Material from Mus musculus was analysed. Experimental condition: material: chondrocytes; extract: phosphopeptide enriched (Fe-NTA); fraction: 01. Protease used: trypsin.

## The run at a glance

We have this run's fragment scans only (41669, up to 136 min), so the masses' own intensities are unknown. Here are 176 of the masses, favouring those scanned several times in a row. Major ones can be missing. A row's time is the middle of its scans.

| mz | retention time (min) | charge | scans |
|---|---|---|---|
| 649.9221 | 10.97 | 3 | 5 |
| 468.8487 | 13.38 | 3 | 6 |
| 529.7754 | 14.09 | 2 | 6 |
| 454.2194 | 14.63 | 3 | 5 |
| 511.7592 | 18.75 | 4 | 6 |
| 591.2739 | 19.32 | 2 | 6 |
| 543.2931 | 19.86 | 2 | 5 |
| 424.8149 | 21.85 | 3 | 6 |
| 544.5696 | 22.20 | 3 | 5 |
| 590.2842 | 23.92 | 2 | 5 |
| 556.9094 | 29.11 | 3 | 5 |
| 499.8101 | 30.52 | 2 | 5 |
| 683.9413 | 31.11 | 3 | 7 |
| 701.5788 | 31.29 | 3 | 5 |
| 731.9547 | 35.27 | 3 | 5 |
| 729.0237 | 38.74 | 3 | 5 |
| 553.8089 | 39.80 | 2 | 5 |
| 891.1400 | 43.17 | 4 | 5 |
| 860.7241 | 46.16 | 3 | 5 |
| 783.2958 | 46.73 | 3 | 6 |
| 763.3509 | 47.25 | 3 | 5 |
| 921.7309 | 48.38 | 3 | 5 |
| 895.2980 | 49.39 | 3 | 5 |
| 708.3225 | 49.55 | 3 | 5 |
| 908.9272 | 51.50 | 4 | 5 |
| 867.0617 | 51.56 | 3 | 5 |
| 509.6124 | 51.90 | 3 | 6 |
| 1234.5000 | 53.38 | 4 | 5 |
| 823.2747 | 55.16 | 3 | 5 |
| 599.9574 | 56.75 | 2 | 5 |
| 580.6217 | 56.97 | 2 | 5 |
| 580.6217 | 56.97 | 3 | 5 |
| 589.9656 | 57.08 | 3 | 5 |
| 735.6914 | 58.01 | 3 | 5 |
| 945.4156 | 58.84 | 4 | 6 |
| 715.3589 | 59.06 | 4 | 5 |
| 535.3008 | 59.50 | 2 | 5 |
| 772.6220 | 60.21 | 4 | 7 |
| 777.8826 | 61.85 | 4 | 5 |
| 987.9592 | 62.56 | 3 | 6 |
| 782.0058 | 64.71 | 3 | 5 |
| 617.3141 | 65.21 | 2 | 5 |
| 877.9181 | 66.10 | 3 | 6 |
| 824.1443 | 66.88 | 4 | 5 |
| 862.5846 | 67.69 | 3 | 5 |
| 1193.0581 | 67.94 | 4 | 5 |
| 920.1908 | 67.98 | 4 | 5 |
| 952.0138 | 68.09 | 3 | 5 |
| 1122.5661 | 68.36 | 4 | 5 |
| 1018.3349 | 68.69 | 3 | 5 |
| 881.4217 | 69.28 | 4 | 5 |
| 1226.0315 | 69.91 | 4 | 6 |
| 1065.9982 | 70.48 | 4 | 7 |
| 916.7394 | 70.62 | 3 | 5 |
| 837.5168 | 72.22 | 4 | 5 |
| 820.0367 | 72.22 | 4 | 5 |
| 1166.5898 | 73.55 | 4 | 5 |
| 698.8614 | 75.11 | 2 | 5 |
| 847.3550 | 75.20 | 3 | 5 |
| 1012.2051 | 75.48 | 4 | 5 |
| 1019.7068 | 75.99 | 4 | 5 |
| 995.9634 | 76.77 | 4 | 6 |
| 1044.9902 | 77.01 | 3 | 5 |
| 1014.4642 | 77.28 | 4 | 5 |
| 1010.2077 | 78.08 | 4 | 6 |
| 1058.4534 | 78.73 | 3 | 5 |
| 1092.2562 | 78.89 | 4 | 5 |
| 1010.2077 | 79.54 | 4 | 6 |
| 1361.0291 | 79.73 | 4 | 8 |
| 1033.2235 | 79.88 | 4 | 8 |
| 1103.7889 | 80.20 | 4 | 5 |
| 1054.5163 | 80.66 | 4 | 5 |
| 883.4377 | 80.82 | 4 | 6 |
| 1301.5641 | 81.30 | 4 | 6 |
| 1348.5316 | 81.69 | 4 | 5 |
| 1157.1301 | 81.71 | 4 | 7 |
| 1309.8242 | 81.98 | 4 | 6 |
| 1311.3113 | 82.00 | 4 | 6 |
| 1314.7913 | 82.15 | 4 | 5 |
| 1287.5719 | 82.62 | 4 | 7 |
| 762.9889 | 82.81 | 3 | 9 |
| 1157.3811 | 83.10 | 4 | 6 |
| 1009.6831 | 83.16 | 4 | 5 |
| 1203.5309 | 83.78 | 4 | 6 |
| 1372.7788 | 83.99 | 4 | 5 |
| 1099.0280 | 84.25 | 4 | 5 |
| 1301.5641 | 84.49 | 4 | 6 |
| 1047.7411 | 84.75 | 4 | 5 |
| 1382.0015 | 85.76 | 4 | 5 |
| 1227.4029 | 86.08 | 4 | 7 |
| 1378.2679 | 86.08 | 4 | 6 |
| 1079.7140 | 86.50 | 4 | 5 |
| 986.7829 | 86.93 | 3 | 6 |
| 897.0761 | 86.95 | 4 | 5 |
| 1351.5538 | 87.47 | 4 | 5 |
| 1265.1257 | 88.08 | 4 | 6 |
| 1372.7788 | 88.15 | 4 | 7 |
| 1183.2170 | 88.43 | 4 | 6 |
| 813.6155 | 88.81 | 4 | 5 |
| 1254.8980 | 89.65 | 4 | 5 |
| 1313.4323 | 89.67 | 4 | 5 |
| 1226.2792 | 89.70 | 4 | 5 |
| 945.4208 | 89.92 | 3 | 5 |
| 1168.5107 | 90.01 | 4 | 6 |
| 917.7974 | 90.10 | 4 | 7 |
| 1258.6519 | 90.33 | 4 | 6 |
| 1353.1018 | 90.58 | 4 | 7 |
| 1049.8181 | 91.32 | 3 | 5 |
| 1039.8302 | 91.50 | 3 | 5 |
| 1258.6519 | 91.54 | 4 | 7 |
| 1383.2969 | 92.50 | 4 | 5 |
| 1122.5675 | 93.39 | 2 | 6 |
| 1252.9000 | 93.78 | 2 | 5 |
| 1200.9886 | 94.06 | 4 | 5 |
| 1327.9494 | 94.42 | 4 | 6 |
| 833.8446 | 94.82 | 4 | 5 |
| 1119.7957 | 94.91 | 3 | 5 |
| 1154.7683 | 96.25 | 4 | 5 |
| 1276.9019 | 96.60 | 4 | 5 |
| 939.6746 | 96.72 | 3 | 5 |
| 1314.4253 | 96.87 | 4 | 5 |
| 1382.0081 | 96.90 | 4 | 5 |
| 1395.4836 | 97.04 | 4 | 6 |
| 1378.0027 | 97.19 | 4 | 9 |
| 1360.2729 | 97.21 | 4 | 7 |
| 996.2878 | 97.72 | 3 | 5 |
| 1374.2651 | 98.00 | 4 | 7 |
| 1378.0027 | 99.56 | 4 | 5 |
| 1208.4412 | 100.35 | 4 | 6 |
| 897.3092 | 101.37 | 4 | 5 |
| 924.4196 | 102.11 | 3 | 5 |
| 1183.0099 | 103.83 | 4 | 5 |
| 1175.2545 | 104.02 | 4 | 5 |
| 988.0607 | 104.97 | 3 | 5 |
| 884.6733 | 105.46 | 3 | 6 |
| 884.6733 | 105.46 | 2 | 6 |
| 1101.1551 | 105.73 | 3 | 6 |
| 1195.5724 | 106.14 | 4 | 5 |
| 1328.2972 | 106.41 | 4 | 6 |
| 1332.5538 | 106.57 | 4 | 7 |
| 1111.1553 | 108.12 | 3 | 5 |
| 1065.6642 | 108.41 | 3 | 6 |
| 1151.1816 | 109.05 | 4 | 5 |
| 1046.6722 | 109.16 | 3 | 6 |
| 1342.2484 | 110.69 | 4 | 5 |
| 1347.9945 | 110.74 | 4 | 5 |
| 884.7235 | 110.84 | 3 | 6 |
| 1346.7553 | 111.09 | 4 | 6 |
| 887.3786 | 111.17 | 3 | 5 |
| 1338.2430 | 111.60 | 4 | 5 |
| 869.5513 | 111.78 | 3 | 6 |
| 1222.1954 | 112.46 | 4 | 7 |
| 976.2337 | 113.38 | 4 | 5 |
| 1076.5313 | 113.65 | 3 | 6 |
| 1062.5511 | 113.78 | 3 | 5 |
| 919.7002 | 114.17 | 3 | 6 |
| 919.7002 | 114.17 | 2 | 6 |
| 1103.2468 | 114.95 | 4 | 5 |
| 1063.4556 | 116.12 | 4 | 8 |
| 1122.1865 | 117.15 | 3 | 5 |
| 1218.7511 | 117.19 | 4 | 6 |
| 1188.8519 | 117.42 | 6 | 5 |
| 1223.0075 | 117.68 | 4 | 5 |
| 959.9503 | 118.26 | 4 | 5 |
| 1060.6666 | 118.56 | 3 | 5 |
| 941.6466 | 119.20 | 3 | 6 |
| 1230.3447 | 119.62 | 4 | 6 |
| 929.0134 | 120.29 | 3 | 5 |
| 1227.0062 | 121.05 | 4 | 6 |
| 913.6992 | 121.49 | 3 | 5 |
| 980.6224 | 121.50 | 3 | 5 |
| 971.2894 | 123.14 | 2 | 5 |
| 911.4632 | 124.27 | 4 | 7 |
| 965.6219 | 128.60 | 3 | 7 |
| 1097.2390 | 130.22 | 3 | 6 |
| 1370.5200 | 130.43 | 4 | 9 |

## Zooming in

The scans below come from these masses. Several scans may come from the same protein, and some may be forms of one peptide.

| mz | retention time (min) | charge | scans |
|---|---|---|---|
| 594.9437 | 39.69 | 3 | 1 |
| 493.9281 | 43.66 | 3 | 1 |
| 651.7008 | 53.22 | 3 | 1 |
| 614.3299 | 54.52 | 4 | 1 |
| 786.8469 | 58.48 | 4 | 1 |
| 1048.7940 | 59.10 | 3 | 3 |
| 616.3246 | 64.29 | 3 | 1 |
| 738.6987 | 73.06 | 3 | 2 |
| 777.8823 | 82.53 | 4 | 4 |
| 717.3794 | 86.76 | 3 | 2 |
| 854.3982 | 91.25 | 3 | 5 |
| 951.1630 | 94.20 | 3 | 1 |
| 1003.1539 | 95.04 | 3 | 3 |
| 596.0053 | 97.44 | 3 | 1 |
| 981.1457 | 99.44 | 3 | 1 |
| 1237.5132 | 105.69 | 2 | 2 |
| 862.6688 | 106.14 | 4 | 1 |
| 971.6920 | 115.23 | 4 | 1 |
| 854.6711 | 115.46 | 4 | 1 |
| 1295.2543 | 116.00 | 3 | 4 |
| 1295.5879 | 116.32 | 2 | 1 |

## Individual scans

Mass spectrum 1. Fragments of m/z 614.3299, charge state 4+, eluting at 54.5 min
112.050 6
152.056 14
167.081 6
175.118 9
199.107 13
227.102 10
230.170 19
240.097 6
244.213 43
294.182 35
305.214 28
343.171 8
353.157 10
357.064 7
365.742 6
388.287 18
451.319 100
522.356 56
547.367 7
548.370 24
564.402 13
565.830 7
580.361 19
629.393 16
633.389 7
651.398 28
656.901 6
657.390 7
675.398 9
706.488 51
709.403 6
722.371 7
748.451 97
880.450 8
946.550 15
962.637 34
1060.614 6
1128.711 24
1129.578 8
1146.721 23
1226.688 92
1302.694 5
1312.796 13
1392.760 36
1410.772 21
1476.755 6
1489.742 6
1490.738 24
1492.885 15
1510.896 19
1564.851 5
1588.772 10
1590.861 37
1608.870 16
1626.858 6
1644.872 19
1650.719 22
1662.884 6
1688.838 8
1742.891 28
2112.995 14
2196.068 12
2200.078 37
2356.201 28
Sequence: (tmtpro)-K(tmtpro)RS(ph)PS(ph)PSPTPEAK(tmtpro)
Estimated confidence: uncertain
Not ruled out: (tmtpro)-K(tmtpro)RS(ph)PSPS(ph)PTPEAK(tmtpro) [uncertain]
From: SWI/SNF complex subunit SMARCC2 (Smarcc2, Q6PDG5)
Peak identities for the first candidate: 451.319 -> y1; 748.451 -> y4; 1226.688 -> b5-H3PO4; 522.356 -> y2; 962.637 -> b3-H3PO4; 651.398 -> y3; 305.214 -> tag ion; 1490.738 -> b7-H2O; 1410.772 -> b7-H3PO4; 1608.870 -> b9-H3PO4; 946.550 -> y6; 199.107 -> PT internal; 1588.772 -> b8-NH3; 227.102 -> PE internal; 1688.838 -> b9-H2O; 633.389 -> y3-H2O; 1060.614 -> b3

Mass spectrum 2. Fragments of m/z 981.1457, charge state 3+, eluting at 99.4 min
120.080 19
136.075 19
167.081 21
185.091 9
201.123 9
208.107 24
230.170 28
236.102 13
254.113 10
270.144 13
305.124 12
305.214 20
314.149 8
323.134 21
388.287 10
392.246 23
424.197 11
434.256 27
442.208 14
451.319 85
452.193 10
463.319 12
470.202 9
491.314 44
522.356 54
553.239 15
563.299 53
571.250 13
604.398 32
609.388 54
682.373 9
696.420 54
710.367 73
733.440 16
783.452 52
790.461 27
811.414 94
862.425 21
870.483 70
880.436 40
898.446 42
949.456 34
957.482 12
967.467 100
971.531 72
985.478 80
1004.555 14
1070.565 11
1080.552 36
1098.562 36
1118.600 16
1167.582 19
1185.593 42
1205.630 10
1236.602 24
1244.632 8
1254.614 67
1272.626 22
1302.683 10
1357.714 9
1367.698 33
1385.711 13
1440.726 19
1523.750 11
Sequence: (tmtpro)-EEFTSSLSSLSS(ph)PSFTSSSSAK(tmtpro)
Estimated confidence: probable
Not ruled out: (tmtpro)-EEFTSSLSSLS(ph)SPSFTSSSSAK(tmtpro) [outside chance]
From: Ski oncogene (Ski, Q60698)
Peak identities for the first candidate: 967.467 -> b6-H2O; 811.414 -> b4; 451.319 -> y1; 985.478 -> b6; 710.367 -> b3; 971.531 -> y7; 870.483 -> y6; 609.388 -> y3; 522.356 -> y2; 696.420 -> y4; 563.299 -> b2; 783.452 -> y5; 898.446 -> b5; 1185.593 -> b8; 880.436 -> b5-H2O; 1098.562 -> b7; 1080.552 -> b7-H2O; 1367.698 -> b10-H2O; 434.256 -> b1; 1272.626 -> b9; 167.081 -> PS-H2O internal; 305.214 -> tag ion; 120.080 -> Imm-F; 1167.582 -> b8-H2O; 1118.600 -> y8; 1385.711 -> b10; 957.482 -> a6; 1070.565 -> a7; 1205.630 -> y9; 1302.683 -> y10; 185.091 -> PS internal; 201.123 -> SL internal; 682.373 -> a3; 1357.714 -> a10; 1244.632 -> a9

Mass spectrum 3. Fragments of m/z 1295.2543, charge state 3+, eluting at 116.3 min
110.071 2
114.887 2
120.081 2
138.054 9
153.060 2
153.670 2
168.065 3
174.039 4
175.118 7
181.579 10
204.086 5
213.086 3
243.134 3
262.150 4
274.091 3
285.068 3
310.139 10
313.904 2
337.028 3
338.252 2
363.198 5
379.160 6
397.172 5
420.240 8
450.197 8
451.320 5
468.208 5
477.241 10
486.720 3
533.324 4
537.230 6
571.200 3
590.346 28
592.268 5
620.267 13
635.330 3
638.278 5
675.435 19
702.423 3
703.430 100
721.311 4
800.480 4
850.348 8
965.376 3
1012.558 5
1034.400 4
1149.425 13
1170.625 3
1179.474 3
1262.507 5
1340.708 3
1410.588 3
Sequence: (tmtpro)-DLGLPPDSASTVLSSELESSSFIDS(ph)DEEDNTSR
Estimated confidence: secure
From: Segment polarity protein dishevelled homolog DVL-1 (Dvl1, P51141)
Peak identities: 703.430 -> b4; 590.346 -> b3; 675.435 -> a4; 1149.425 -> y10-H3PO4; 310.139 -> PPD internal; 477.241 -> y4; 420.240 -> b1; 850.348 -> y7; 175.118 -> y1; 592.268 -> y5; 1012.558 -> b7; 1262.507 -> y11-H3PO4; 397.172 -> PPDS internal; 468.208 -> PPDSA internal; 363.198 -> y3; 721.311 -> y6; 800.480 -> b5; 533.324 -> b2; 262.150 -> y2; 1034.400 -> y9-H3PO4; 1340.708 -> b11-H2O; 965.376 -> y8; 213.086 -> PD internal; 1170.625 -> b9; 243.134 -> EL internal; 120.081 -> Imm-F

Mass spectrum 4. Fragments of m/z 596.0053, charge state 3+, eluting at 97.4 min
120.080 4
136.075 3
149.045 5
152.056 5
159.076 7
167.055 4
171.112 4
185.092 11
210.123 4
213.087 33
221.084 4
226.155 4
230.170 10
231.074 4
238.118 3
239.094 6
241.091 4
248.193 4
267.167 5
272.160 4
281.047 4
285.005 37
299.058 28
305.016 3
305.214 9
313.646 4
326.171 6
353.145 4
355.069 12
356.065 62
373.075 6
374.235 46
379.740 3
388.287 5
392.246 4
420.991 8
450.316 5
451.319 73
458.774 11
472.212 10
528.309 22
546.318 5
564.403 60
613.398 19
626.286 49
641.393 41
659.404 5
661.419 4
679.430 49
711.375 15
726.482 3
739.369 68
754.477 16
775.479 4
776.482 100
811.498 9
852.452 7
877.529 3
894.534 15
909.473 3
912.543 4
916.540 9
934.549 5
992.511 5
Sequence: (tmtpro)-S(ph)PGLLGTPDLK(tmtpro)
Estimated confidence: secure
From: Myosin phosphatase Rho-interacting protein (Mprip, P97434)
Peak identities: 776.482 -> y4; 451.319 -> y1; 739.369 -> b4; 564.403 -> y2; 626.286 -> b3; 679.430 -> y3; 641.393 -> b4-H3PO4; 213.087 -> PD internal; 528.309 -> b3-H3PO4; 754.477 -> b5-H3PO4; 711.375 -> a4; 185.092 -> PD-CO internal; 458.774 -> y6-H2O²⁺; 472.212 -> b1; 811.498 -> b6-H3PO4; 916.540 -> y6-H2O; 305.214 -> tag ion; 159.076 -> GT internal; 852.452 -> b5; 326.171 -> PDL internal; 934.549 -> y6; 992.511 -> b7-H2O; 171.112 -> GL internal; 912.543 -> b7-H3PO4; 661.419 -> y3-H2O; 272.160 -> LGT internal; 909.473 -> b6; 379.740 -> y4-H2O²⁺; 877.529 -> y5

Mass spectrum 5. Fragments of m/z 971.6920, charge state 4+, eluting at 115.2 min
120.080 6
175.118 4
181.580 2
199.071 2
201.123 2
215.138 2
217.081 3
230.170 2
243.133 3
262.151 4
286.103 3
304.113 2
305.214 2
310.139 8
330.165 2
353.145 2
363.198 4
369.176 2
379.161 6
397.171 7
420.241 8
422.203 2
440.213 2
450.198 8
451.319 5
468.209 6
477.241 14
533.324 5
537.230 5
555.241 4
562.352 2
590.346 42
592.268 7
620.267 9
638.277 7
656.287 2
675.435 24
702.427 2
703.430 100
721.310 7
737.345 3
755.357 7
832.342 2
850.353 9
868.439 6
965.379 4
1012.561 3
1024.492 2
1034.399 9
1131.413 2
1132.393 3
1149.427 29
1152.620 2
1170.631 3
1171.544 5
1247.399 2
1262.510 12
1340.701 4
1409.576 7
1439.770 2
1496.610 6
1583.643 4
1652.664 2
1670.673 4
Same neutral mass as scan 3, at another charge. Shared peaks include that scan's y1, y2, y3, y4, y5, y6, y7 and y8.
Sequence: (tmtpro)-DLGLPPDSASTVLSSELESSSFIDS(ph)DEEDNTSR
Estimated confidence: secure
From: Segment polarity protein dishevelled homolog DVL-1 (Dvl1, P51141)
Peak identities: 703.430 -> b4; 590.346 -> b3; 1149.427 -> y10-H3PO4; 675.435 -> a4; 477.241 -> y4; 1262.510 -> y11-H3PO4; 850.353 -> y7; 1034.399 -> y9-H3PO4; 310.139 -> PPD internal; 420.241 -> b1; 592.268 -> y5; 397.171 -> PPDS internal; 1409.576 -> y12-H3PO4; 721.310 -> y6; 120.080 -> Imm-F; 1496.610 -> y13-H3PO4; 468.209 -> PPDSA internal; 533.324 -> b2; 1340.701 -> b11-H2O; 1583.643 -> y14-H3PO4; 1670.673 -> y15-H3PO4; 555.241 -> PPDSAS internal; 175.118 -> y1; 965.379 -> y8; 262.151 -> y2; 363.198 -> y3; 217.081 -> SE internal; 1170.631 -> b9; 243.133 -> EL internal; 286.103 -> SSE-H2O internal; 1012.561 -> b7; 330.165 -> SEL internal; 201.123 -> TV internal; 305.214 -> tag ion; 832.342 -> y7-H2O; 1439.770 -> b12-H2O; 1152.620 -> b9-H2O; 215.138 -> EL-CO internal; 304.113 -> SSE internal; 1247.399 -> y10; 199.071 -> SE-H2O internal; 562.352 -> a3

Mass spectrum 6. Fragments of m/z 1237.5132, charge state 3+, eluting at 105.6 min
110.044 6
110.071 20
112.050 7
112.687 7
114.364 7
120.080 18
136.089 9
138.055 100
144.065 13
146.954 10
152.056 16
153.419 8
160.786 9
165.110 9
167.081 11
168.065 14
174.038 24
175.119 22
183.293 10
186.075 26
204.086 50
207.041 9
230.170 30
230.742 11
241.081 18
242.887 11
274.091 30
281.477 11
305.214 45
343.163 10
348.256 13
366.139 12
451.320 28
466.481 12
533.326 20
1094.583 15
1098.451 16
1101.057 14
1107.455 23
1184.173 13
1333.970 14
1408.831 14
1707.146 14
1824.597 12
Sequence: unassigned

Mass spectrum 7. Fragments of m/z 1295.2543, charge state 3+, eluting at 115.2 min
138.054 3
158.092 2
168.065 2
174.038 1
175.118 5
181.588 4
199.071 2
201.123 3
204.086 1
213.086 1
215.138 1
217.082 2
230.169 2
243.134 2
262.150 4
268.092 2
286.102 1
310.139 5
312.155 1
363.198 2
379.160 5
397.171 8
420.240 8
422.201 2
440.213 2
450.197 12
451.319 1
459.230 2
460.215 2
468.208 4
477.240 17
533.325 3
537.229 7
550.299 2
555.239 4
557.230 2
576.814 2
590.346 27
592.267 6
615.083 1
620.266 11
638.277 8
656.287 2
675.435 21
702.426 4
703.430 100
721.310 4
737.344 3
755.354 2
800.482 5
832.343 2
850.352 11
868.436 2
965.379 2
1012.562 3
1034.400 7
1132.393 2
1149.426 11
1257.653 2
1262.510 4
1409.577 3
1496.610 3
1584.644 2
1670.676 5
Same precursor as scan 3. The peaks in common include that scan's y1, y2, y3, y4, y5, y6, y7 and y8.
Sequence: (tmtpro)-DLGLPPDSASTVLSSELESSSFIDS(ph)DEEDNTSR
Estimated confidence: secure
From: Segment polarity protein dishevelled homolog DVL-1 (Dvl1, P51141)
Peak identities: 703.430 -> b4; 590.346 -> b3; 675.435 -> a4; 477.240 -> y4; 1149.426 -> y10-H3PO4; 850.352 -> y7; 420.240 -> b1; 397.171 -> PPDS internal; 1034.400 -> y9-H3PO4; 592.267 -> y5; 800.482 -> b5; 310.139 -> PPD internal; 1670.676 -> y15-H3PO4; 175.118 -> y1; 468.208 -> PPDSA internal; 262.150 -> y2; 721.310 -> y6; 1262.510 -> y11-H3PO4; 555.239 -> PPDSAS internal; 533.325 -> b2; 1409.577 -> y12-H3PO4; 1496.610 -> y13-H3PO4; 201.123 -> TV internal; 1012.562 -> b7; 460.215 -> y4-NH3; 217.082 -> SE internal; 965.379 -> y8; 199.071 -> SE-H2O internal; 243.134 -> EL internal; 363.198 -> y3; 832.343 -> y7-H2O; 459.230 -> y4-H2O; 1257.653 -> b10; 158.092 -> y1-NH3; 215.138 -> EL-CO internal; 213.086 -> PD internal

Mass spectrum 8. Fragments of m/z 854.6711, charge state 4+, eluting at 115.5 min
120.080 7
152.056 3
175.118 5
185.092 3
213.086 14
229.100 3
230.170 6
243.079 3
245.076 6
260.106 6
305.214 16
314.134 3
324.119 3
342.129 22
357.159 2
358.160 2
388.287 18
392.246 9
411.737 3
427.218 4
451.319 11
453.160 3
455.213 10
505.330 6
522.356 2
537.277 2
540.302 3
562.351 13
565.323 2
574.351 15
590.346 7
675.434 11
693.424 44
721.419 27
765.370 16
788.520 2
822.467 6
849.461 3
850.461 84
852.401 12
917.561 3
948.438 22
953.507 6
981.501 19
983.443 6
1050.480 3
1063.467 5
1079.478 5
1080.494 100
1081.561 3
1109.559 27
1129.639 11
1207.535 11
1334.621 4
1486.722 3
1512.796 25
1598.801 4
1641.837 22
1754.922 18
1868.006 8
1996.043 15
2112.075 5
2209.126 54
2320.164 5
Sequence: (tmtpro)-SLS(ph)FEMQPDELLEK(tmtpro)PMSPMQYAR
Estimated confidence: secure
From: Influenza virus NS1A-binding protein homolog (Ivns1abp, Q920Q8)
Peak identities: 1080.494 -> y9; 850.461 -> b5-H3PO4; 2209.126 -> y16; 1109.559 -> b7-H3PO4; 721.419 -> b4-H3PO4; 1512.796 -> y10; 342.129 -> PDE internal; 948.438 -> b5; 1641.837 -> y11; 981.501 -> b6-H3PO4; 1754.922 -> y12; 765.370 -> y6; 305.214 -> tag ion; 574.351 -> b3-H3PO4; 213.086 -> PD internal; 562.351 -> EK(tmtpro) internal; 852.401 -> y7; 1207.535 -> b7; 675.434 -> LEK(tmtpro) internal; 455.213 -> PDEL internal; 392.246 -> b1; 1868.006 -> y13; 120.080 -> Imm-F; 260.106 -> MQ internal; 505.330 -> b2; 983.443 -> y8; 245.076 -> DE internal; 1063.467 -> y9-NH3; 2112.075 -> y15; 175.118 -> y1; 2320.164 -> y17-NH3; 1079.478 -> b6; 185.092 -> SP internal; 229.100 -> PM internal; 324.119 -> PDE-H2O internal; 358.160 -> DEL internal; 537.277 -> y4; 357.159 -> MQP internal; 788.520 -> LLEK(tmtpro) internal

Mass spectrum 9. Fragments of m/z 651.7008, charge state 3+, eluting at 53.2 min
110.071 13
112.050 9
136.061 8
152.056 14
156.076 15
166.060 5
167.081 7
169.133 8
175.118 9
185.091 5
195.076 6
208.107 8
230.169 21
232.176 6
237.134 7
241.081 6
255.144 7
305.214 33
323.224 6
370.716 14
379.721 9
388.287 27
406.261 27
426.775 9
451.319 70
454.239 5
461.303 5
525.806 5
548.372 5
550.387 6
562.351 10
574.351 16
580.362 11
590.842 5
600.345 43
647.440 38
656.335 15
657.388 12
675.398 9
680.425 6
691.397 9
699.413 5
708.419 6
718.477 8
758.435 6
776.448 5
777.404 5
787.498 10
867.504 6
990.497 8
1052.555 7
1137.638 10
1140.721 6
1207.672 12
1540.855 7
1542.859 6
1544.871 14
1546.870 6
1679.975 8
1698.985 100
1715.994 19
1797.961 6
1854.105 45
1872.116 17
Sequence: (tmtpro)-K(tmtpro)DS(ph)ESAPVK(tmtpro)
Estimated confidence: favoured
Not ruled out: (tmtpro)-K(tmtpro)DSES(ph)APVK(tmtpro) [outside chance]
From: SWI/SNF complex subunit SMARCC2 (Smarcc2, Q6PDG5)
Peak identities for the first candidate: 451.319 -> y1; 647.440 -> y3; 305.214 -> tag ion; 1137.638 -> b5-H3PO4; 787.498 -> y5-H2O; 426.775 -> b2²⁺; 718.477 -> y4; 550.387 -> y2; 525.806 -> b4-H3PO4²⁺

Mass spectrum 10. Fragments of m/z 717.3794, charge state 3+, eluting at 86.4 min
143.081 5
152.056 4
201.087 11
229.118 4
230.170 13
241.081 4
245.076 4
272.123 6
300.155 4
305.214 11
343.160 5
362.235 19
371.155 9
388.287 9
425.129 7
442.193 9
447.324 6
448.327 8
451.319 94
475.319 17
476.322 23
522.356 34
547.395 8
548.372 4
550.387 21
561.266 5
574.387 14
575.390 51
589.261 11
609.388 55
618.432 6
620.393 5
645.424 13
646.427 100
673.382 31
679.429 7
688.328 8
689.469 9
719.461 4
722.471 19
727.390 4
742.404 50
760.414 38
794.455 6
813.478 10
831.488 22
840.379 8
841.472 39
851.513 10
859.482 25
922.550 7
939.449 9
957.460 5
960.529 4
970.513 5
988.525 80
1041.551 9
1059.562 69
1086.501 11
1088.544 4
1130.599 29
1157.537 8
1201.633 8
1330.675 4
Sequence: (ac)-S(ph)EK(tmtpro)SVEAAAELSAK(tmtpro)
Estimated confidence: probable
From: Parathymosin (Ptms, Q9D0J8)
Peak identities: 451.319 -> y1; 988.525 -> b6-H3PO4; 1059.562 -> b7-H3PO4; 609.388 -> y3; 760.414 -> b4-H3PO4; 522.356 -> y2; 673.382 -> b3-H3PO4; 1130.599 -> b8-H3PO4; 859.482 -> b5-H3PO4; 722.471 -> y4; 1086.501 -> b6; 305.214 -> tag ion; 201.087 -> EA internal; 851.513 -> y5; 939.449 -> b5-H2O; 1201.633 -> b9-H3PO4; 840.379 -> b4-H2O; 1157.537 -> b7; 922.550 -> y6; 272.123 -> EAA internal; 343.160 -> EAAA internal; 957.460 -> b5; 143.081 -> AA internal; 1330.675 -> b10-H3PO4; 229.118 -> VE internal; 241.081 -> b2-H3PO4; 300.155 -> VEA internal

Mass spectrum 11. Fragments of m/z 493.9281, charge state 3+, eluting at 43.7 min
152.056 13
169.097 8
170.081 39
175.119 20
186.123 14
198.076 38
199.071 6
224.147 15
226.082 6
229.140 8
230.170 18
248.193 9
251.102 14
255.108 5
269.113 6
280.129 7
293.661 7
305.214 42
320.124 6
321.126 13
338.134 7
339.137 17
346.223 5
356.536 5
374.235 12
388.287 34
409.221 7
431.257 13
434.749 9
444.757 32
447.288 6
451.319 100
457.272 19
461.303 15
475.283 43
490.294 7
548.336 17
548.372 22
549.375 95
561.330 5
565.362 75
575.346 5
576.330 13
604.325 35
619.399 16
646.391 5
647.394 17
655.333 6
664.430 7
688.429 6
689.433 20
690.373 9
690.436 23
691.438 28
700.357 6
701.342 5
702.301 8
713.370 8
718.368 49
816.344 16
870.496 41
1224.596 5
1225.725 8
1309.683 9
Sequence: (tmtpro)-S(ph)TENVNK(tmtpro)
Estimated confidence: favoured
Not ruled out: (tmtpro)-ST(ph)ENVNK(tmtpro) [outside chance]
From: Rho GTPase-activating protein 12 (Arhgap12, Q8C0D4)
Peak identities for the first candidate: 451.319 -> y1; 565.362 -> y2; 718.368 -> b4-H3PO4; 475.283 -> b2-H3PO4; 305.214 -> tag ion; 604.325 -> b3-H3PO4; 548.336 -> y2-NH3; 816.344 -> b4; 702.301 -> b3; 664.430 -> y3

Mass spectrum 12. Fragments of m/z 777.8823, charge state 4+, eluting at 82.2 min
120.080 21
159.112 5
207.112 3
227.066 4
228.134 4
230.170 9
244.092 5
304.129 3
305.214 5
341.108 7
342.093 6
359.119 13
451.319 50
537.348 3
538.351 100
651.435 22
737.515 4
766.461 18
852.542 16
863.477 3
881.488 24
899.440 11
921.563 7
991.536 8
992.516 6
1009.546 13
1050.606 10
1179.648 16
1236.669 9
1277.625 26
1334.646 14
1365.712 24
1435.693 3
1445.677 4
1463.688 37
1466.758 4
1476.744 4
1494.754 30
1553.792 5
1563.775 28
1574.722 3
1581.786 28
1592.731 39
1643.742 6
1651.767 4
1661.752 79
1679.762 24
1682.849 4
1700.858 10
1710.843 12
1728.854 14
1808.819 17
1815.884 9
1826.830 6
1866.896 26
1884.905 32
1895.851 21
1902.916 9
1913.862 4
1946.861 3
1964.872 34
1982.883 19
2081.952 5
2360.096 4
Sequence: (tmtpro)-K(tmtpro)DS(ph)EEGEESFSSVQDDLSK(tmtpro)
Estimated confidence: secure
From: Replication factor C subunit 1 (Rfc1, P35601)
Peak identities: 538.351 -> y2; 1661.752 -> b9-H2O; 451.319 -> y1; 1592.731 -> b8; 1463.688 -> b7; 1494.754 -> b8-H3PO4; 1581.786 -> b9-H3PO4; 1277.625 -> b5; 1365.712 -> b7-H3PO4; 881.488 -> y5; 1679.762 -> b9; 651.435 -> y3; 120.080 -> Imm-F; 1895.851 -> b11-H2O; 1982.883 -> b12-H2O; 766.461 -> y4; 1808.819 -> b10-H2O; 1179.648 -> b5-H3PO4; 852.542 -> b2; 1334.646 -> b6; 1728.854 -> b10-H3PO4; 359.119 -> QDD internal; 1009.546 -> y6; 1050.606 -> b4-H3PO4; 1815.884 -> b11-H3PO4; 1236.669 -> b6-H3PO4; 1902.916 -> b12-H3PO4; 991.536 -> a3; 921.563 -> b3-H3PO4; 992.516 -> y6-NH3; 1826.830 -> b10; 2081.952 -> b13-H2O; 305.214 -> tag ion; 244.092 -> QD internal; 1913.862 -> b11; 228.134 -> VQ internal; 2360.096 -> b16-H3PO4; 737.515 -> b1; 1651.767 -> a9; 1445.677 -> b7-H2O; 863.477 -> y5-H2O; 1435.693 -> a7; 1574.722 -> b8-H2O

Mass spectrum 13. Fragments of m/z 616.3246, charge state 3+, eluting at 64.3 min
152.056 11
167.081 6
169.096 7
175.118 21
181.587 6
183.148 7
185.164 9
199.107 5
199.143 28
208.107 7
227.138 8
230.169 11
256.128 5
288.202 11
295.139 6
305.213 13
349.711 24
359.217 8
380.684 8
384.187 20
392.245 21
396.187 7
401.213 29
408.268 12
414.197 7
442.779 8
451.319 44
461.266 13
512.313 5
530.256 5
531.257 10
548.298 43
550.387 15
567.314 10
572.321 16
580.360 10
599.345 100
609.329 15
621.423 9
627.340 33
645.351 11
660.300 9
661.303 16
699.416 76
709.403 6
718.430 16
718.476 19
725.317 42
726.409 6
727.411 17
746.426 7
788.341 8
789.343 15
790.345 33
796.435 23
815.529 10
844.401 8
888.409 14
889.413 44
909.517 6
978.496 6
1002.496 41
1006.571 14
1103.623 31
Sequence: (tmtpro)-SS(ph)PSPPLSEEK(tmtpro) at M+1
Estimated confidence: probable
From: Sorting nexin-11 (Snx11, Q91WL6)
Peak identities: 451.319 -> y1; 725.317 -> b4-H2O; 1103.623 -> y7; 796.435 -> y4; 392.245 -> b1; 1006.571 -> y6; 305.213 -> tag ion; 461.266 -> b2-H3PO4; 645.351 -> b4-H3PO4; 580.360 -> y2; 909.517 -> y5; 709.403 -> y3

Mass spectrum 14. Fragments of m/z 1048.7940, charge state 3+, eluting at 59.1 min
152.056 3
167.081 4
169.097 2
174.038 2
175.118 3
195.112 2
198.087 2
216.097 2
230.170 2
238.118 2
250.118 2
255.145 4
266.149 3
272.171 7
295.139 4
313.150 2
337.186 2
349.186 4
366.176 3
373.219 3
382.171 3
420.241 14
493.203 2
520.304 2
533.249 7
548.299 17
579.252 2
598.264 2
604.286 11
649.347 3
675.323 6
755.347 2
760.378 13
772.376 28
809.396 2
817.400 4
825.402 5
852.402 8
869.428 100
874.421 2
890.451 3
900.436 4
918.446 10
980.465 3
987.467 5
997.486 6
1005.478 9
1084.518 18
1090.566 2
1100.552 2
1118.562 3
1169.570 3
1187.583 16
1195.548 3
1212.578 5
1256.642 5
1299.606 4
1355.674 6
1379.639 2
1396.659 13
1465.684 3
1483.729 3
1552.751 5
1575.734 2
Sequence: (tmtpro)-DQPDGTSLS(ph)PAQS(ph)PSQSQPPAAC(cam)TPR
Estimated confidence: secure
From: Myosin phosphatase Rho-interacting protein (Mprip, P97434)
Peak identities: 869.428 -> y8; 772.376 -> y7; 1084.518 -> y10; 548.299 -> b2; 1187.583 -> b9-H3PO4; 420.241 -> b1; 760.378 -> b4; 1396.659 -> y13; 604.286 -> y5; 918.446 -> b6; 1005.478 -> b7; 852.402 -> y8-NH3; 272.171 -> y2; 533.249 -> y4; 997.486 -> y9; 675.323 -> y6; 1355.674 -> b11-H3PO4; 987.467 -> b7-H2O; 1212.578 -> y11; 255.145 -> y2-NH3; 900.436 -> b6-H2O; 817.400 -> b5; 295.139 -> PSQ-H2O internal; 1299.606 -> y12; 1465.684 -> y14-H3PO4; 175.118 -> y1; 1118.562 -> b8; 980.465 -> y9-NH3; 890.451 -> a6; 373.219 -> y3; 266.149 -> PPA internal; 1483.729 -> b12-H3PO4; 1195.548 -> y11-NH3; 313.150 -> PSQ internal; 337.186 -> PPAA internal; 598.264 -> PPAAC(cam)T internal; 1379.639 -> y13-NH3; 169.097 -> PA internal; 216.097 -> SQ internal; 520.304 -> a2; 198.087 -> SQ-H2O internal; 1100.552 -> b8-H2O; 195.112 -> PP internal; 755.347 -> y7-NH3; 1090.566 -> a8

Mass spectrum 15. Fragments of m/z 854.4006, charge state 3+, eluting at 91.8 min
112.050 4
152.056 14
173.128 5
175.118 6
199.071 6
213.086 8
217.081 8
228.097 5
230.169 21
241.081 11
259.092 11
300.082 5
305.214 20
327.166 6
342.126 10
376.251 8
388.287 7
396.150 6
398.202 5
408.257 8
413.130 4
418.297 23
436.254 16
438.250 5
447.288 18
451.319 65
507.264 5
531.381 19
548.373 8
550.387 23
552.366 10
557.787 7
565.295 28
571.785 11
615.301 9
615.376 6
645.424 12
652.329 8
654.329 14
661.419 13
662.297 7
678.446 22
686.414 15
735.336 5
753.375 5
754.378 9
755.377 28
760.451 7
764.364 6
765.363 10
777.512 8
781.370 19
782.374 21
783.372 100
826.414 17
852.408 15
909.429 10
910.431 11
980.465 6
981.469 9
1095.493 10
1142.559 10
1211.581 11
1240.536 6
Sequence: (tmtpro)-IINDS(ph)DS(ph)ESEETVQVK(tmtpro)
Estimated confidence: favoured
Not ruled out: (tmtpro)-IINDS(ph)DSES(ph)EETVQVK(tmtpro) [outside chance]; (tmtpro)-IINDSDS(ph)ES(ph)EETVQVK(tmtpro) [outside chance]; (tmtpro)-IINDS(ph)DSESEET(ph)VQVK(tmtpro) [outside chance]
From: a variant or close relative of Replication factor C subunit 1 (Rfc1, P35601)
Peak identities for the first candidate: 451.319 -> y1; 550.387 -> y2; 418.297 -> b1; 678.446 -> y3; 305.214 -> tag ion; 531.381 -> b2; 661.419 -> y3-NH3; 645.424 -> b3; 910.431 -> b5-NH3; 777.512 -> y4; 760.451 -> b4; 1240.536 -> b8-H3PO4

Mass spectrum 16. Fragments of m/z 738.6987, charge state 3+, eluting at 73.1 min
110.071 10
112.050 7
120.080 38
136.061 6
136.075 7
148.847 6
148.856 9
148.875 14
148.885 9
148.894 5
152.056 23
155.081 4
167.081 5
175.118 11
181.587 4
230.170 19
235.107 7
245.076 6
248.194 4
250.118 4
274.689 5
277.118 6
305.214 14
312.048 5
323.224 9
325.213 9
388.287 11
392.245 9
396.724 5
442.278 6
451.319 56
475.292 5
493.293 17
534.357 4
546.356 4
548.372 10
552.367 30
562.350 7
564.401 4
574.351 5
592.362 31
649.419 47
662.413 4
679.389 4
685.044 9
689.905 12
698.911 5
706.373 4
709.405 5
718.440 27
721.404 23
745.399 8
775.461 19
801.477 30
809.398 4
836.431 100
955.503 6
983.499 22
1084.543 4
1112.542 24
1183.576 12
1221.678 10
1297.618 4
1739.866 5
Sequence: (tmtpro)-STVEDFEANTS(ph)PTK(tmtpro)
Estimated confidence: secure
From: Protein FAM171B (Fam171b, Q14CH0)
Peak identities: 836.431 -> b5; 451.319 -> y1; 649.419 -> y3; 120.080 -> Imm-F; 592.362 -> b3; 552.367 -> y2; 718.440 -> y4-H3PO4; 1112.542 -> b7; 721.404 -> b4; 983.499 -> b6; 493.293 -> b2; 305.214 -> tag ion; 1183.576 -> b8; 325.213 -> y3²⁺; 392.245 -> b1; 245.076 -> ED internal; 277.118 -> FE internal; 955.503 -> a6; 574.351 -> b3-H2O; 1084.543 -> y7-H2O; 1297.618 -> b9; 534.357 -> y2-H2O

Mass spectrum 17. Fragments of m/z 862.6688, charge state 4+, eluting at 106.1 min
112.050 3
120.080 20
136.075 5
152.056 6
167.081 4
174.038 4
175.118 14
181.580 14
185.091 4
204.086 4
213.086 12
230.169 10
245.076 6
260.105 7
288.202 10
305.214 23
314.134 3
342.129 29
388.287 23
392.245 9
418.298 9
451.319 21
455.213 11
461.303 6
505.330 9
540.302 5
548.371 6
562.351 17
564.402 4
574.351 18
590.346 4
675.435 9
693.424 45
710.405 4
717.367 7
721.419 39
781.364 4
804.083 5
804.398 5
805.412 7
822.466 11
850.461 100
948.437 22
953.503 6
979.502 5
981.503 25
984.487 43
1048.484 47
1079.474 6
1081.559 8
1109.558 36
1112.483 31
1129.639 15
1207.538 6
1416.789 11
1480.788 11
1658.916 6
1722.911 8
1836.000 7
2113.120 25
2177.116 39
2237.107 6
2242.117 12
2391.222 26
Relative to scan 8, the neutral mass is about 31.99 Da heavier. Recurring here: scan 8's b1, b2, b5, b6, b7 and y1. Shifted by that mass: scan 8's y9 to 1112.483.
Sequence: (tmtpro)-SLS(ph)FEMQPDELLEK(tmtpro)PM(ox)SPM(ox)QYAR
Estimated confidence: probable
From: Influenza virus NS1A-binding protein homolog (Ivns1abp, Q920Q8)
Peak identities: 850.461 -> b5-H3PO4; 1048.484 -> y9-CH4SO; 721.419 -> b4-H3PO4; 2177.116 -> y16-CH4SO; 1109.558 -> b7-H3PO4; 1112.483 -> y9; 342.129 -> PDE internal; 981.503 -> b6-H3PO4; 305.214 -> tag ion; 948.437 -> b5; 120.080 -> Imm-F; 574.351 -> b3-H3PO4; 175.118 -> y1; 455.213 -> PDEL internal; 1480.788 -> y10-CH4SO; 505.330 -> b2; 392.245 -> b1; 675.435 -> LEK(tmtpro) internal; 1722.911 -> y12-CH4SO; 717.367 -> y6-CH4SO; 1836.000 -> y13-CH4SO; 1079.474 -> b6; 1207.538 -> b7; 804.398 -> y7-CH4SO; 136.075 -> Imm-Y; 781.364 -> y6

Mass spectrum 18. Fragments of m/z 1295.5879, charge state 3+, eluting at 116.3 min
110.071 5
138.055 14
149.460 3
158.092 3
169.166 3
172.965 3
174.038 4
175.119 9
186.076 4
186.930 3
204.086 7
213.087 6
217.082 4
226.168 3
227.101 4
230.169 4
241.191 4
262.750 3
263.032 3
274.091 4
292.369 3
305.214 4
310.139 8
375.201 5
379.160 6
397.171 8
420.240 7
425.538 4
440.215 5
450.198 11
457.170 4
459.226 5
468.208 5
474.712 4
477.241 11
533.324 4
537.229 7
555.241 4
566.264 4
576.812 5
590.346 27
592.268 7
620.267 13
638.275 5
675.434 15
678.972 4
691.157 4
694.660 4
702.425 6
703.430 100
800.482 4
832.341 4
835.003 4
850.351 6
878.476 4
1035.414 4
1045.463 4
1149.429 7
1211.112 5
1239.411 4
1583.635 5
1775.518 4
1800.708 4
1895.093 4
Sequence: (tmtpro)-DLGLPPDSASTVLSSELESSSFIDS(ph)DEEDNTSR at M+1
Estimated confidence: uncertain
Not ruled out: (tmtpro)-DLGLPPDS(ph)ASTVLSSELESSSFIDSDEEDNTSR at M+1 [outside chance]; (tmtpro)-DLGLPPDSASTVLSSELESSS(ph)FIDSDEEDNTSR at M+1 [outside chance]; (tmtpro)-DLGLPPDSASTVLSSELESS(ph)SFIDSDEEDNTSR at M+1 [outside chance]
From: Segment polarity protein dishevelled homolog DVL-1 (Dvl1, P51141), if the peptide is right
Peak identities for the first candidate: 703.430 -> b4; 590.346 -> b3; 675.434 -> a4; 477.241 -> y4; 175.119 -> y1; 397.171 -> PPDS internal; 310.139 -> PPD internal; 592.268 -> y5; 1149.429 -> y10-H3PO4; 420.240 -> b1; 850.351 -> y7; 213.087 -> PD internal; 468.208 -> PPDSA internal; 459.226 -> y4-H2O; 1583.635 -> y14-H3PO4; 555.241 -> PPDSAS internal; 832.341 -> y7-H2O; 800.482 -> b5; 533.324 -> b2; 217.082 -> SE internal; 305.214 -> tag ion; 158.092 -> y1-NH3

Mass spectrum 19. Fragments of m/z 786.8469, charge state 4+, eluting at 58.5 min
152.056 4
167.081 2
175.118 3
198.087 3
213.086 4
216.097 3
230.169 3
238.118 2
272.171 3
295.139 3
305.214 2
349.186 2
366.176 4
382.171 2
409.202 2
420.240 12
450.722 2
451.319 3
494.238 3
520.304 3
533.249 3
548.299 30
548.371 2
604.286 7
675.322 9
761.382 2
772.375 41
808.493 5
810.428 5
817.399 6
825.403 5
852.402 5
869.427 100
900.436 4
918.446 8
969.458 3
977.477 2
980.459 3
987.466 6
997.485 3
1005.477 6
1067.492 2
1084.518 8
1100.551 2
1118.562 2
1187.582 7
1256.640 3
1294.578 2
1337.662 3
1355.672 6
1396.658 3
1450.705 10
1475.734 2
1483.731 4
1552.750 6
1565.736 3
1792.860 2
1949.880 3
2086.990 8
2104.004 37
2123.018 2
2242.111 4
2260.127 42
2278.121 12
The same neutral mass as scan 14, at another charge. Recurring here: scan 14's y4, y5, y6, y7, y8, y9, y10 and y13.
Sequence: (tmtpro)-DQPDGTSLS(ph)PAQS(ph)PSQSQPPAAC(cam)TPR
Estimated confidence: secure
From: Myosin phosphatase Rho-interacting protein (Mprip, P97434)
Peak identities: 869.427 -> y8; 772.375 -> y7; 548.299 -> b2; 420.240 -> b1; 675.322 -> y6; 1084.518 -> y10; 918.446 -> b6; 1187.582 -> b9-H3PO4; 604.286 -> y5; 987.466 -> b7-H2O; 1005.477 -> b7; 817.399 -> b5; 1355.672 -> b11-H3PO4; 852.402 -> y8-NH3; 900.436 -> b6-H2O; 1483.731 -> b12-H3PO4; 213.086 -> PD internal; 533.249 -> y4; 272.171 -> y2; 997.485 -> y9; 175.118 -> y1; 980.459 -> y9-NH3; 1396.658 -> y13; 198.087 -> SQ-H2O internal; 520.304 -> a2; 216.097 -> SQ internal; 305.214 -> tag ion; 1118.562 -> b8; 1067.492 -> y10-NH3; 977.477 -> a7; 1100.551 -> b8-H2O

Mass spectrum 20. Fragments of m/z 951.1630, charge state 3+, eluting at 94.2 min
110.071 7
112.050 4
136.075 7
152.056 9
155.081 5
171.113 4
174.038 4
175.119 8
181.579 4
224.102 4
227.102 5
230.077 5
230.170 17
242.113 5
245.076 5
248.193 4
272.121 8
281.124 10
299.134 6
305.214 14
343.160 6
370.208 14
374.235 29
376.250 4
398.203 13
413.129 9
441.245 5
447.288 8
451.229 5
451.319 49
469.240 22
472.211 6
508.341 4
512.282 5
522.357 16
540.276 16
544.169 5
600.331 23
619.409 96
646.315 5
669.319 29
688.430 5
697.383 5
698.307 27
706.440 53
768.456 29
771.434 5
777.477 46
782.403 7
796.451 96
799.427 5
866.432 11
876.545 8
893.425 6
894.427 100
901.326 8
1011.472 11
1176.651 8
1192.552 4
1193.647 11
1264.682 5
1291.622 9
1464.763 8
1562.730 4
Sequence: (tmtpro)-S(ph)PEPVPGSGVAAEIGGDAVASPAK(tmtpro)
Estimated confidence: secure
From: Uracil-DNA glycosylase (Ung, P97931)
Peak identities: 894.427 -> b5; 796.451 -> b5-H3PO4; 619.409 -> y3; 706.440 -> y4; 451.319 -> y1; 777.477 -> y5; 698.307 -> b3; 600.331 -> b3-H3PO4; 469.240 -> PGSGVA internal; 522.357 -> y2; 305.214 -> tag ion; 398.203 -> PGSGV internal; 1193.647 -> b10-H3PO4; 866.432 -> a5; 1291.622 -> b10; 1464.763 -> b13-H3PO4; 1176.651 -> y10; 876.545 -> y6; 299.134 -> PGSG internal; 343.160 -> IGGD internal; 472.211 -> b1; 697.383 -> b4-H3PO4; 688.430 -> y4-H2O; 155.081 -> PG internal; 242.113 -> PGS internal; 1264.682 -> b11-H3PO4; 230.077 -> GGD internal; 227.102 -> PE internal; 1562.730 -> b13; 224.102 -> PGS-H2O internal; 1192.552 -> b9; 171.113 -> VA internal

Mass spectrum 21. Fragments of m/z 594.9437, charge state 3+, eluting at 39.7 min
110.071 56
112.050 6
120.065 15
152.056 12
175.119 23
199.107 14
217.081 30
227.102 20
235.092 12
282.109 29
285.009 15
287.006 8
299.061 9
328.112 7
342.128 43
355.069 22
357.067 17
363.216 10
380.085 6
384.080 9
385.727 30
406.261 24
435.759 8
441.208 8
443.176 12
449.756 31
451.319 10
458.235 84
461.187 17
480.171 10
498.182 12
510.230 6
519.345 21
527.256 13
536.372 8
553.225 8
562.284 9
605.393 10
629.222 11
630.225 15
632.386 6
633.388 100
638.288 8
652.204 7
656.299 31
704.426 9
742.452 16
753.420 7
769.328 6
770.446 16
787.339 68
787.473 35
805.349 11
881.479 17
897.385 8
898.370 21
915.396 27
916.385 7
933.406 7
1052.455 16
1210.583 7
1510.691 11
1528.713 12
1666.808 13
Sequence: (tmtpro)-TINHQMES(ph)PGER
Estimated confidence: secure
From: LIM and calponin homology domains-containing protein 1 (Limch1, Q3UH68)
Peak identities: 633.388 -> b3; 458.235 -> y4; 787.339 -> y7-H3PO4; 110.071 -> Imm-H; 449.756 -> b5²⁺; 656.299 -> y6-H3PO4; 385.727 -> b4²⁺; 915.396 -> y8-H3PO4; 406.261 -> b1; 175.119 -> y1; 519.345 -> b2; 881.479 -> b5-NH3; 1052.455 -> y9-H3PO4; 742.452 -> a4; 770.446 -> b4; 527.256 -> y5-H3PO4; 498.182 -> y8-H2O²⁺; 605.393 -> a3; 562.284 -> prec-H3PO4³⁺; 441.208 -> y4-NH3; 753.420 -> b4-NH3

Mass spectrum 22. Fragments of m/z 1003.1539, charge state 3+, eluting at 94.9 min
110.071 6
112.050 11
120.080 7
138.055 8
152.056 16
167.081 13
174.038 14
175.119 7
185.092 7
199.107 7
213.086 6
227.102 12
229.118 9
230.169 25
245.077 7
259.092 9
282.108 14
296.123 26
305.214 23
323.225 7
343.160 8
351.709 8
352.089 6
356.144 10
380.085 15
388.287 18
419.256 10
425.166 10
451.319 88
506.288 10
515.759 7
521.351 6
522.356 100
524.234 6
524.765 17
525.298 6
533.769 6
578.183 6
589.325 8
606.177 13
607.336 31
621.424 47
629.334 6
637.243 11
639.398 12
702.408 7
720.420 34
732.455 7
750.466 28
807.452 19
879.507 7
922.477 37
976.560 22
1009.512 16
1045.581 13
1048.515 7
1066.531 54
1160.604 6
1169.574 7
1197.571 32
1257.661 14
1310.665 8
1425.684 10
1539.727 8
Sequence: (tmtpro)-NSTLSDSGMIDNLPDS(ph)PEEVAK(tmtpro)
Estimated confidence: secure
From: SH3 domain-binding protein 4 (Sh3bp4, Q921I6)
Peak identities: 522.356 -> y2; 451.319 -> y1; 1066.531 -> b8; 621.424 -> y3; 922.477 -> b6; 720.420 -> b4; 1197.571 -> b9; 607.336 -> b3; 750.466 -> y4; 305.214 -> tag ion; 976.560 -> y6; 807.452 -> b5; 1009.512 -> b7; 380.085 -> PDS(ph) internal; 1257.661 -> y9-H3PO4; 606.177 -> PDS(ph)PE internal; 1045.581 -> y7-H3PO4; 227.102 -> PE internal; 419.256 -> b1; 506.288 -> b2; 1425.684 -> b11; 356.144 -> PEE internal; 229.118 -> ID internal; 259.092 -> EE internal; 589.325 -> b3-H2O; 343.160 -> IDN internal; 1539.727 -> b12; 1310.665 -> b10; 1169.574 -> a9; 1048.515 -> b8-H2O; 879.507 -> y5; 702.408 -> b4-H2O; 185.092 -> PD-CO internal; 732.455 -> y4-H2O; 199.107 -> PE-CO internal; 629.334 -> y9-H3PO4²⁺; 1160.604 -> y8-H3PO4; 213.086 -> PD internal

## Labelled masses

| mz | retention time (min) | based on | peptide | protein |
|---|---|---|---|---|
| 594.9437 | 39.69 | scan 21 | (tmtpro)-TINHQMES(ph)PGER | Limch1 |
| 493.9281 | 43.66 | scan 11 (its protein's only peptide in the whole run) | (tmtpro)-S(ph)TENVNK(tmtpro) (site uncertain) | Arhgap12 (rests on one peptide) |
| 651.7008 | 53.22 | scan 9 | (tmtpro)-K(tmtpro)DS(ph)ESAPVK(tmtpro) (site uncertain) | Smarcc2 |
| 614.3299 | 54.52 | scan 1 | (tmtpro)-K(tmtpro)RS(ph)PS(ph)PSPTPEAK(tmtpro) (site uncertain) | Smarcc2 |
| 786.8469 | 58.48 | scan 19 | (tmtpro)-DQPDGTSLS(ph)PAQS(ph)PSQSQPPAAC(cam)TPR | Mprip |
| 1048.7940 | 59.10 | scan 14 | (tmtpro)-DQPDGTSLS(ph)PAQS(ph)PSQSQPPAAC(cam)TPR | Mprip |
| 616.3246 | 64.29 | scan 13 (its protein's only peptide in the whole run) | (tmtpro)-SS(ph)PSPPLSEEK(tmtpro) at M+1 | Snx11 (rests on one peptide) |
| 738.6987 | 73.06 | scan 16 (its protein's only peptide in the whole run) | (tmtpro)-STVEDFEANTS(ph)PTK(tmtpro) | Fam171b (rests on one peptide) |
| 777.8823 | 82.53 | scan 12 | (tmtpro)-K(tmtpro)DS(ph)EEGEESFSSVQDDLSK(tmtpro) | Rfc1 |
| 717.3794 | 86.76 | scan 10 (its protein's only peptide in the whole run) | (ac)-S(ph)EK(tmtpro)SVEAAAELSAK(tmtpro) | Ptms (rests on one peptide) |
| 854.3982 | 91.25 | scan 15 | (tmtpro)-IINDS(ph)DS(ph)ESEETVQVK(tmtpro) (site uncertain) | a variant or close relative of Rfc1 |
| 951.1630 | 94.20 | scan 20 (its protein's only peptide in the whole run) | (tmtpro)-S(ph)PEPVPGSGVAAEIGGDAVASPAK(tmtpro) | Ung (rests on one peptide) |
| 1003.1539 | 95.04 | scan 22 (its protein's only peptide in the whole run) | (tmtpro)-NSTLSDSGMIDNLPDS(ph)PEEVAK(tmtpro) | Sh3bp4 (rests on one peptide) |
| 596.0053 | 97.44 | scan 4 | (tmtpro)-S(ph)PGLLGTPDLK(tmtpro) | Mprip |
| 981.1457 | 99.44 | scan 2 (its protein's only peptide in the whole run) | (tmtpro)-EEFTSSLSSLSS(ph)PSFTSSSSAK(tmtpro) (site uncertain) | Ski (rests on one peptide) |
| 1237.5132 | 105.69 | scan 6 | unknown | - |
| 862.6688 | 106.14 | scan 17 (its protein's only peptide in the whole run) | (tmtpro)-SLS(ph)FEMQPDELLEK(tmtpro)PM(ox)SPM(ox)QYAR | Ivns1abp (rests on one peptide) |
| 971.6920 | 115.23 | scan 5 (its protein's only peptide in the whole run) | (tmtpro)-DLGLPPDSASTVLSSELESSSFIDS(ph)DEEDNTSR | Dvl1 (rests on one peptide) |
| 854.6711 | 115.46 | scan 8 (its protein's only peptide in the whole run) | (tmtpro)-SLS(ph)FEMQPDELLEK(tmtpro)PMSPMQYAR | Ivns1abp (rests on one peptide) |
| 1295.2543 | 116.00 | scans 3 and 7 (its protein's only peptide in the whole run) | (tmtpro)-DLGLPPDSASTVLSSELESSSFIDS(ph)DEEDNTSR | Dvl1 (rests on one peptide) |
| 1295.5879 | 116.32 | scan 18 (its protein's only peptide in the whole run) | (tmtpro)-DLGLPPDSASTVLSSELESSSFIDS(ph)DEEDNTSR at M+1 (uncertain) | Dvl1, if the peptide is right (rests on one peptide) |

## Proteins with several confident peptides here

- Scans 1 and 9: 2 peptides of SWI/SNF complex subunit SMARCC2 (Smarcc2, Q6PDG5). These scans cover residues 300-312 and 365-373 of its 1213 residues.
- Scans 4, 14 and 19: 2 peptides of Myosin phosphatase Rho-interacting protein (Mprip, P97434). These scans cover residues 213-238 and 617-627 of its 1024 residues.
- Scans 12 and 15: 2 peptides of Replication factor C subunit 1 (Rfc1, P35601) or of its close relatives.